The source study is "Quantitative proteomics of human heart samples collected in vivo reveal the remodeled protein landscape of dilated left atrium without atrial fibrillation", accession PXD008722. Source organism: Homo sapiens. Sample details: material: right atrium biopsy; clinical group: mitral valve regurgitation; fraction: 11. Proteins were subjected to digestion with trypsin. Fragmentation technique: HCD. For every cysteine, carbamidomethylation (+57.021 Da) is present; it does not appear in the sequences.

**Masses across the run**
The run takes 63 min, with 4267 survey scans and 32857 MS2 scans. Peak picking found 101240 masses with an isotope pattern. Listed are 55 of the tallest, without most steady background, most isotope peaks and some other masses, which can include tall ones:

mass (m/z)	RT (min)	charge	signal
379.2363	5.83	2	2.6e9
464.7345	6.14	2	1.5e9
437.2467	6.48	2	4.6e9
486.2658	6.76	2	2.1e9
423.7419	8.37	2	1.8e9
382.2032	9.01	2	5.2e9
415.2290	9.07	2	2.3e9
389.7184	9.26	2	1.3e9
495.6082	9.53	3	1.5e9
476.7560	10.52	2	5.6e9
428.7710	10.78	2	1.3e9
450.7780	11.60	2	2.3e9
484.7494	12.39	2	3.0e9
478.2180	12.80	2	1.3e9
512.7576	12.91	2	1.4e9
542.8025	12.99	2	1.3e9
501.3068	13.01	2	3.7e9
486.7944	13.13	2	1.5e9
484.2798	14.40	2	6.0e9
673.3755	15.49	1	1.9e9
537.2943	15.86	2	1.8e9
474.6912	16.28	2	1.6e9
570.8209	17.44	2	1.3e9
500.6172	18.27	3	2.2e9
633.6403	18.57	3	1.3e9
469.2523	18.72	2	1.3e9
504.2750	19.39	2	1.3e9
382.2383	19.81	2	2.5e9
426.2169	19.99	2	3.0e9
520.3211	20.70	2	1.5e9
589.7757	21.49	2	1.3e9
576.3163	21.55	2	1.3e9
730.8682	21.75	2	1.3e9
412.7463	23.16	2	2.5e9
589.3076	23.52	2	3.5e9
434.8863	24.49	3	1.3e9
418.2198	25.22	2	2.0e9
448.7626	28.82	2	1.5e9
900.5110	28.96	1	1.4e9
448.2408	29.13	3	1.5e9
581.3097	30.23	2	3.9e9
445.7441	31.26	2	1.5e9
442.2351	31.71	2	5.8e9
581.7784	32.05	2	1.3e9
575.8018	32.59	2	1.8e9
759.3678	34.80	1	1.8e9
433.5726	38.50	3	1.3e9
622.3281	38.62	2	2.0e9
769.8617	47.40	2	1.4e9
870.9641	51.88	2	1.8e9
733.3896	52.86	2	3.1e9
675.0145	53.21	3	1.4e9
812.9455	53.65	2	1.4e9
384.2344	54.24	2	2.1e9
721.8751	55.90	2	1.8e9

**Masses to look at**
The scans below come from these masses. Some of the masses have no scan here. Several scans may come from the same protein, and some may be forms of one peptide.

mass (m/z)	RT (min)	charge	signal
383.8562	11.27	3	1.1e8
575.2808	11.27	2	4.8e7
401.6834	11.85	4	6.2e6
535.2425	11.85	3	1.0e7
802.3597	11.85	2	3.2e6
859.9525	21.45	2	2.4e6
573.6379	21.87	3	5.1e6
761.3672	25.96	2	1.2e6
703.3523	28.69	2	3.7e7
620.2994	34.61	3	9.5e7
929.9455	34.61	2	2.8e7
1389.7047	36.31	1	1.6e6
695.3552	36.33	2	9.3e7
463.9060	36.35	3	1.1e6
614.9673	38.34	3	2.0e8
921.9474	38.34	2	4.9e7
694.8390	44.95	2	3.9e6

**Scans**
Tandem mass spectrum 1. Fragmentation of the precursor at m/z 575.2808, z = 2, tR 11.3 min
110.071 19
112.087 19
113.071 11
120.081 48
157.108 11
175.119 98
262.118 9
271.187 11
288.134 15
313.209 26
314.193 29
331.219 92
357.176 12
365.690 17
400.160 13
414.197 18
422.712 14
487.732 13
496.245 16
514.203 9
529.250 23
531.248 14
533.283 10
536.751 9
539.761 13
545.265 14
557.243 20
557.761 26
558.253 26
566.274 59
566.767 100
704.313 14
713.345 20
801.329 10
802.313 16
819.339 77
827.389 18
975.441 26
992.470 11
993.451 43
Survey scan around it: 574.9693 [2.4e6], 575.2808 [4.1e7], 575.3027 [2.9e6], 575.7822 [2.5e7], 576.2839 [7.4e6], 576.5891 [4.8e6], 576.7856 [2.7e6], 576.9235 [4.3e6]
Peak labels:
mz,ion
566.767,p-NH3(2+)
175.119,y1
331.219,y2
819.339,b7
566.274,p-H2O(2+)
120.081,imm F
314.193,y2-NH3
313.209,y2-H2O
975.441,b8
529.250,a5
713.345,y5-NH3
557.243,b5
110.071,imm H
112.087,imm R-NH3
827.389,y6-NH3
414.197,y6-NH3(2+)
365.690,y5(2+)
496.245,y7(2+)
802.313,b7-NH3
288.134,b3-H2O
704.313,b6
422.712,y6(2+)
531.248,y8-NH3(2+)
400.160,internal-HFD
487.732,y7-NH3(2+)
539.761,y8(2+)
357.176,y5-NH3(2+)
157.108,y1-H2O
801.329,b7-H2O
262.118,internal-FN
514.203,internal-NHFD
Putative peptide: ASFNHFDRR - high
Protein: Alpha-actinin-2 (ACTN2, P35609)

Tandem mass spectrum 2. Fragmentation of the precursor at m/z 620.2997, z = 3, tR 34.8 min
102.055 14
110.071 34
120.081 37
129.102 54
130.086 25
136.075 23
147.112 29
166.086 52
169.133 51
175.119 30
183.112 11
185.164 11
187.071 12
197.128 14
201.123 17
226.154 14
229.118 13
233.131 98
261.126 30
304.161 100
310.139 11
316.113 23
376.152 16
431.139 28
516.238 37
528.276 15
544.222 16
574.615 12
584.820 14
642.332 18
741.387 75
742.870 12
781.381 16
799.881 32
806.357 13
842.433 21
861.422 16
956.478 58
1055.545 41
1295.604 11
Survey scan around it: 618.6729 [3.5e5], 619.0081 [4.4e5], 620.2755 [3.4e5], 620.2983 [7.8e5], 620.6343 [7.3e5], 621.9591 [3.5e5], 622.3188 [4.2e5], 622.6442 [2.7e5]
Peak labels:
mz,ion
304.161,y2
233.131,a2
741.387,y6
956.478,y8
1055.545,y9
516.238,y4
799.881,y14(2+)
175.119,y1
261.126,b2
431.139,internal-DAED
316.113,internal-DAE
842.433,y7
642.332,y11(2+)
201.123,internal-LD-CO
376.152,b3
528.276,y9(2+)
102.055,imm E
226.154,internal-PK
584.820,y10(2+)
197.128,b2-CH4SO
229.118,internal-LD
187.071,internal-DA
Putative peptide: M(ox)LDAEDIVNTPKPDER - high
Protein: Alpha-actinin-2 (ACTN2, P35609)

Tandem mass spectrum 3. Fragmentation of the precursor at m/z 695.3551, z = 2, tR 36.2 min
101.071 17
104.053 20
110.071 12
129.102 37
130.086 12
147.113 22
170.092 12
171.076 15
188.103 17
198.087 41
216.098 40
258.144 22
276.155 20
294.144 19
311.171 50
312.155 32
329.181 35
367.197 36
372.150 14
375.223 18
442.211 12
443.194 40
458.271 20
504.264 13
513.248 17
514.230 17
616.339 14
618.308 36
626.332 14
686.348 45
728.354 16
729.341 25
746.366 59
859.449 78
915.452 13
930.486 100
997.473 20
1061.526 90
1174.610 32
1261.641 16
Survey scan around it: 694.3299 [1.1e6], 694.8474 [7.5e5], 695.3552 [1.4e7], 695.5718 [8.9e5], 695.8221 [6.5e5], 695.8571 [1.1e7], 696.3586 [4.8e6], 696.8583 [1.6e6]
Peak labels:
mz,ion
930.486,y8
1061.526,y9
859.449,y7
746.366,y6
311.171,b3-H2O
686.348,p-H2O(2+)
198.087,b2-H2O
443.194,b4-NH3
216.098,b2
129.102,y1-H2O
618.308,y5
329.181,b3
312.155,b3-NH3
1174.610,y10
729.341,y6-NH3
258.144,y2-H2O
147.113,y1
276.155,y2
997.473,b9-H2O
104.053,imm M
375.223,y3
101.071,a1
188.103,a2
514.230,b5-NH3
513.248,b5-H2O
728.354,y6-H2O
1261.641,y11
372.150,internal-QNE
626.332,b6-H2O
504.264,y4
442.211,b4-H2O
130.086,y1-NH3
Putative peptide: QSIMAIQNEVEK - high
Protein: Alpha-actinin-2 (ACTN2, P35609)

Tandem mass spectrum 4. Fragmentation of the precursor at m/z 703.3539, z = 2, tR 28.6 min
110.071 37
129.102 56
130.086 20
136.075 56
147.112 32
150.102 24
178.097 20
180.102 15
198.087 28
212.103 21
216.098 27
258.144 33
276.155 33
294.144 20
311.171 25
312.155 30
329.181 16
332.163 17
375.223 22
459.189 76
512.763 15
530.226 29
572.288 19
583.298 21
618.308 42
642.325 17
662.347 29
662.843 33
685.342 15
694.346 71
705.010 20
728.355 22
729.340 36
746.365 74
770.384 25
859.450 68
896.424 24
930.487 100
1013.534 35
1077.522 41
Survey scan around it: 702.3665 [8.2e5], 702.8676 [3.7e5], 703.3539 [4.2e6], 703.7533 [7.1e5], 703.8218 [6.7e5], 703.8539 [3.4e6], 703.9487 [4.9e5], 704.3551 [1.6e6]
Relative to scan 3, the neutral mass is about 16.00 Da heavier. Shared peaks include that scan's b3, y1, y2, y3, y5, y6, y7 and y8. Moved by the same mass: that scan's y9 to 1077.522.
Peak labels:
mz,ion
930.487,y8
459.189,b4-NH3
746.365,y6
694.346,p-H2O(2+)
859.450,y7
129.102,y1-H2O
618.308,y5
1077.522,y9
729.340,y6-NH3
276.155,y2
258.144,y2-H2O
147.112,y1
312.155,b3-NH3
530.226,b5-NH3
198.087,b2-H2O
216.098,b2
311.171,b3-H2O
770.384,b7-H2O
375.223,y3
728.355,y6-H2O
130.086,y1-NH3
642.325,b6-H2O
332.163,internal-IM(ox)A
329.181,b3
Putative peptide: QSIM(ox)AIQNEVEK - high
Protein: Alpha-actinin-2 (ACTN2, P35609)

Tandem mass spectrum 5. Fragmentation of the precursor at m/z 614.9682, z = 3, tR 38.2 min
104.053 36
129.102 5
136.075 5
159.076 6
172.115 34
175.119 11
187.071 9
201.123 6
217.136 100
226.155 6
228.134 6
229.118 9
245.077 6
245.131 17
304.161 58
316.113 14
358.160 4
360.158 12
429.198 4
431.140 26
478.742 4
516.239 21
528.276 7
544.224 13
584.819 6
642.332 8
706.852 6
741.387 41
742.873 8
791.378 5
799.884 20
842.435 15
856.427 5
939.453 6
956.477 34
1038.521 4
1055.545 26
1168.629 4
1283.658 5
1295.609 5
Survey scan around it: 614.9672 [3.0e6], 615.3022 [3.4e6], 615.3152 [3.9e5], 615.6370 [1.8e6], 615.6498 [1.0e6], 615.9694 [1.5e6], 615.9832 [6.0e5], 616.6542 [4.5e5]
Relative to scan 2, the neutral mass is about 15.99 Da lighter. The peaks in common include that scan's y6, y7, y8, y9, y9(2+), y10(2+), y11(2+) and y14(2+). Moved by the same mass: scan 2's b2 to 245.131, b3 to 360.158.
Peak labels:
mz,ion
217.136,a2
304.161,y2
741.387,y6
104.053,imm M
956.477,y8
431.140,internal-DAED
1055.545,y9
516.239,y4
799.884,y14(2+)
245.131,b2
842.435,y7
316.113,internal-DAE
360.158,b3
175.119,y1
187.071,internal-DA
229.118,internal-LD
642.332,y11(2+)
528.276,y9(2+)
159.076,internal-DA-CO
939.453,y8-NH3
706.852,y12(2+)
245.077,internal-ED
584.819,y10(2+)
226.155,internal-PK
201.123,internal-LD-CO
1283.658,y11
791.378,y14-NH3(2+)
856.427,y15(2+)
429.198,internal-LDAE
1038.521,y9-NH3
478.742,y8(2+)
358.160,internal-EDI
1168.629,y10
Putative peptide: MLDAEDIVNTPKPDER - high
Protein: Alpha-actinin-2 (ACTN2, P35609)

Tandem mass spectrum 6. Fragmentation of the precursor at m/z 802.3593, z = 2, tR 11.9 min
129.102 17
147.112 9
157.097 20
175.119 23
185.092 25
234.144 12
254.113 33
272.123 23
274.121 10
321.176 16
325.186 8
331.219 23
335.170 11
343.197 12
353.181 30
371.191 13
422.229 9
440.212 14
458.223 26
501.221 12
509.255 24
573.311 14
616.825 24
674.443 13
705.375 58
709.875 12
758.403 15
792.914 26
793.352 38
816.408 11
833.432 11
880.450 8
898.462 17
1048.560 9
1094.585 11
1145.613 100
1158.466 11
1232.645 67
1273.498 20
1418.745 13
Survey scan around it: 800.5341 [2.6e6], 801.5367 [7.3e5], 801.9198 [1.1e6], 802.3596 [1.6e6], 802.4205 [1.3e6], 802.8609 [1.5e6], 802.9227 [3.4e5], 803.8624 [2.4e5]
Peak labels:
mz,ion
793.352,p-H2O(2+)
175.119,y1
331.219,y2
1273.498,b11
501.221,y8(2+)
1158.466,b10
274.121,b2
Putative peptide: LCLSEHSSEDDRR - fairly high
Protein: Reversion-inducing cysteine-rich protein with Kazal motifs (RECK, O95980)

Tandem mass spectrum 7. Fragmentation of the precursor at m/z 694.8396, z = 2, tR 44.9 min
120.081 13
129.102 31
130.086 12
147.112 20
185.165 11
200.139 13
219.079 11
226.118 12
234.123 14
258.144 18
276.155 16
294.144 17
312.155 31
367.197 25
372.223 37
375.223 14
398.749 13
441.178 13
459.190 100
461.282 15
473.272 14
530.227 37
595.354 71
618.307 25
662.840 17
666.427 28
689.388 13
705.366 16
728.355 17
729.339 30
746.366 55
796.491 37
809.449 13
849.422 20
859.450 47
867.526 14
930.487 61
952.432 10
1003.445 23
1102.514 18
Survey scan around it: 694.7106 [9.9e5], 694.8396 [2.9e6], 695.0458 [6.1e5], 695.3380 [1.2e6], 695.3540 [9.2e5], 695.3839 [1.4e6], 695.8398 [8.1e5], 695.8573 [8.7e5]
Compared with scan 4, the neutral mass is about 17.03 Da lighter. Recurring here: scan 4's y1, y2, y3, y5, y6, y7 and y8. Shifted by that mass: scan 4's b3 to 312.155.
Peak labels:
mz,ion
459.190,b4
930.487,y8
746.366,y6
859.450,y7
530.227,b5
129.102,y1-H2O
312.155,b3
729.339,y6-NH3
618.307,y5
147.112,y1
258.144,y2-H2O
728.355,y6-H2O
294.144,b3-H2O
662.840,p-CH4SO(2+)
276.155,y2
375.223,y3
441.178,b4-H2O
130.086,y1-NH3
219.079,internal-M(ox)A
Putative peptide: (pyro)-QSIM(ox)AIQNEVEK - high
Protein: Alpha-actinin-2 (ACTN2, P35609)

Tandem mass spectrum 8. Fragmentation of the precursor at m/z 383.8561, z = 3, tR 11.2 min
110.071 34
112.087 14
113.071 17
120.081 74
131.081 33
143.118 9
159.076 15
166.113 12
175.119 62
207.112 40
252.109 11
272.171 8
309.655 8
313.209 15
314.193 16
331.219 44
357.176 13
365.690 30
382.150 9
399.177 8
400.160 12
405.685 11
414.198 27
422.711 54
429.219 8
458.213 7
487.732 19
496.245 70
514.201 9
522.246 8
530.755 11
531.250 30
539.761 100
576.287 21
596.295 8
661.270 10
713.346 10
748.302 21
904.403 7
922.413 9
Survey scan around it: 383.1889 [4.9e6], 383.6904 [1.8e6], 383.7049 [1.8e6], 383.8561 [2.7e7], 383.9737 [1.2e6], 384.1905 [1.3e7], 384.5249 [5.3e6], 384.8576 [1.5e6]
The same neutral mass as scan 1, at another charge and at about the same time. Shared peaks include scan 1's y1, y2, y5(2+), y6(2+), y7(2+) and y8(2+).
Peak labels:
mz,ion
539.761,y8(2+)
120.081,imm F
496.245,y7(2+)
175.119,y1
422.711,y6(2+)
331.219,y2
110.071,imm H
131.081,a2
365.690,y5(2+)
531.250,y8-NH3(2+)
414.198,y6-NH3(2+)
576.287,y4-NH3
487.732,y7-NH3(2+)
314.193,y2-NH3
313.209,y2-H2O
159.076,b2
112.087,imm R-NH3
357.176,y5-NH3(2+)
400.160,internal-HFD
166.113,y2(2+)
530.755,y8-H2O(2+)
252.109,internal-NH
713.346,y5-NH3
514.201,internal-NHFD
399.177,internal-FNH
429.219,y3-NH3
Putative peptide: ASFNHFDRR - high
Protein: Alpha-actinin-2 (ACTN2, P35609)

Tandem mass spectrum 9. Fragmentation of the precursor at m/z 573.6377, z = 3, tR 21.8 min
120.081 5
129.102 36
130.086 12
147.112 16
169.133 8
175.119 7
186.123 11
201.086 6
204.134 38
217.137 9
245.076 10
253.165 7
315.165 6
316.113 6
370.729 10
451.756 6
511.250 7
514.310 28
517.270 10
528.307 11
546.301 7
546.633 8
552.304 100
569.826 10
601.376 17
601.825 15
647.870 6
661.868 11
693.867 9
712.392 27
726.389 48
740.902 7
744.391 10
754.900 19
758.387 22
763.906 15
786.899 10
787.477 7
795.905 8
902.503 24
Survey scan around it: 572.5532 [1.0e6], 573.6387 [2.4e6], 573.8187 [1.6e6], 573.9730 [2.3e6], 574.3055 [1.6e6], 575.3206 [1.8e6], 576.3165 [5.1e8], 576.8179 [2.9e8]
Peak labels:
mz,ion
552.304,p-CH4SO(3+)
204.134,y2
129.102,y1-H2O
758.387,b13(2+)
147.112,y1
601.825,b10(2+)
130.086,y1-NH3
186.123,y2-H2O
528.307,b9(2+)
370.729,b6(2+)
786.899,b14(2+)
693.867,b12(2+)
253.165,b2-NH3
315.165,y3-H2O
120.081,imm F
Putative peptide: LRISNRPAFM(ox)PSEGK - low / LRLSNRPAFM(ox)PSEGK - low
Protein: Alpha-actinin-2 (ACTN2, P35609) (or a close relative)

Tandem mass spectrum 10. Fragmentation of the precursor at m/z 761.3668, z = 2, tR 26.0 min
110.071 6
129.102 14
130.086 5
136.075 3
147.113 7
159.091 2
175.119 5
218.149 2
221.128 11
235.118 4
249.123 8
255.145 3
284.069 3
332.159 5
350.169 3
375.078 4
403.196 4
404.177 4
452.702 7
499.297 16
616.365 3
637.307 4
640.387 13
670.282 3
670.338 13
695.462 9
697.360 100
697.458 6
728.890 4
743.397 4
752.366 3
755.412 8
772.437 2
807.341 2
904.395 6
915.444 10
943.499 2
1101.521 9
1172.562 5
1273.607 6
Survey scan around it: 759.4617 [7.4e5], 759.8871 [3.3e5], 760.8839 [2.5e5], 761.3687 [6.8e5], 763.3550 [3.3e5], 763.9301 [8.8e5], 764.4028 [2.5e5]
Peak labels:
mz,ion
129.102,y1-H2O
640.387,y5
221.128,a2
915.444,y7
1101.521,y8
755.412,y6
249.123,b2
147.113,y1
110.071,imm H
1273.607,y10
1172.562,y9
130.086,y1-NH3
332.159,b3-H2O
403.196,b4-H2O
637.307,y10(2+)
350.169,b3
752.366,p-H2O(2+)
159.091,imm W
Putative peptide: TFTAWCN(deam)SHLRK - high
Protein: Alpha-actinin-2 (ACTN2, P35609) (or a close relative)

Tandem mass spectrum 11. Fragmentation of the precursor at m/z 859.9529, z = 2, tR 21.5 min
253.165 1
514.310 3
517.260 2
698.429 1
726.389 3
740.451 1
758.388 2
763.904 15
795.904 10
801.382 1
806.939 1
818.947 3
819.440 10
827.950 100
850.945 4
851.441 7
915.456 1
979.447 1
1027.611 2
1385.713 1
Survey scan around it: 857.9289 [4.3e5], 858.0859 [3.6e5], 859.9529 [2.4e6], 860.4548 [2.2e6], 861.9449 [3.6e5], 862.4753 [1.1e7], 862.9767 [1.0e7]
Peak labels:
mz,ion
827.950,p-CH4SO(2+)
851.441,p-NH3(2+)
850.945,p-H2O(2+)
758.388,b13(2+)
517.260,y5
740.451,b6
915.456,y9-CH4SO
253.165,b2-NH3
1385.713,y13-CH4SO
979.447,y9
Putative peptide: LRISNRPAFM(ox)PSEGK - very low / LRLSNRPAFM(ox)PSEGK - very low
Protein: Alpha-actinin-2 (ACTN2, P35609) (or a close relative), if the peptide is right

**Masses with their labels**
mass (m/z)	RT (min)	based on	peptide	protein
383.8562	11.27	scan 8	ASFNHFDRR	ACTN2
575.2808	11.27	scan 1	ASFNHFDRR	ACTN2
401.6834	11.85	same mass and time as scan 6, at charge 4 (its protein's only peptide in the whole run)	LCLSEHSSEDDRR	RECK (rests on one peptide)
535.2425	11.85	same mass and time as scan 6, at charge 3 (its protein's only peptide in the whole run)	LCLSEHSSEDDRR	RECK (rests on one peptide)
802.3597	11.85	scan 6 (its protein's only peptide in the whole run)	LCLSEHSSEDDRR	RECK (rests on one peptide)
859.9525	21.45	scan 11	LRISNRPAFM(ox)PSEGK (only a guess)	ACTN2 (or a close relative), if the peptide is right
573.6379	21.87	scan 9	LRISNRPAFM(ox)PSEGK (I or L uncertain)	ACTN2 (or a close relative)
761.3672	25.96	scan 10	TFTAWCN(deam)SHLRK	ACTN2 (or a close relative)
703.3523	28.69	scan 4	QSIM(ox)AIQNEVEK	ACTN2
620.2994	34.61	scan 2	M(ox)LDAEDIVNTPKPDER	ACTN2
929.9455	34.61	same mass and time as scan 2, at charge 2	M(ox)LDAEDIVNTPKPDER	ACTN2
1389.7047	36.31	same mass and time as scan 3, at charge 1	QSIMAIQNEVEK	ACTN2
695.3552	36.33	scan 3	QSIMAIQNEVEK	ACTN2
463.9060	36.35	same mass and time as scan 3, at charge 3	QSIMAIQNEVEK	ACTN2
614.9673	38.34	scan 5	MLDAEDIVNTPKPDER	ACTN2
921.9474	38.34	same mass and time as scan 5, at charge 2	MLDAEDIVNTPKPDER	ACTN2
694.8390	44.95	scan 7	(pyro)-QSIM(ox)AIQNEVEK	ACTN2

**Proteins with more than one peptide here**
- Scans 1, 2, 3, 4, 5, 7, 8, 9 and 10: 5 peptides of Alpha-actinin-2 (ACTN2, P35609). These scans cover residues 43-54, 228-243, 352-366, 573-584 and 760-768 of its 894 residues. 2 of the peptides could also come from a close relative. Scan 11 may belong here too.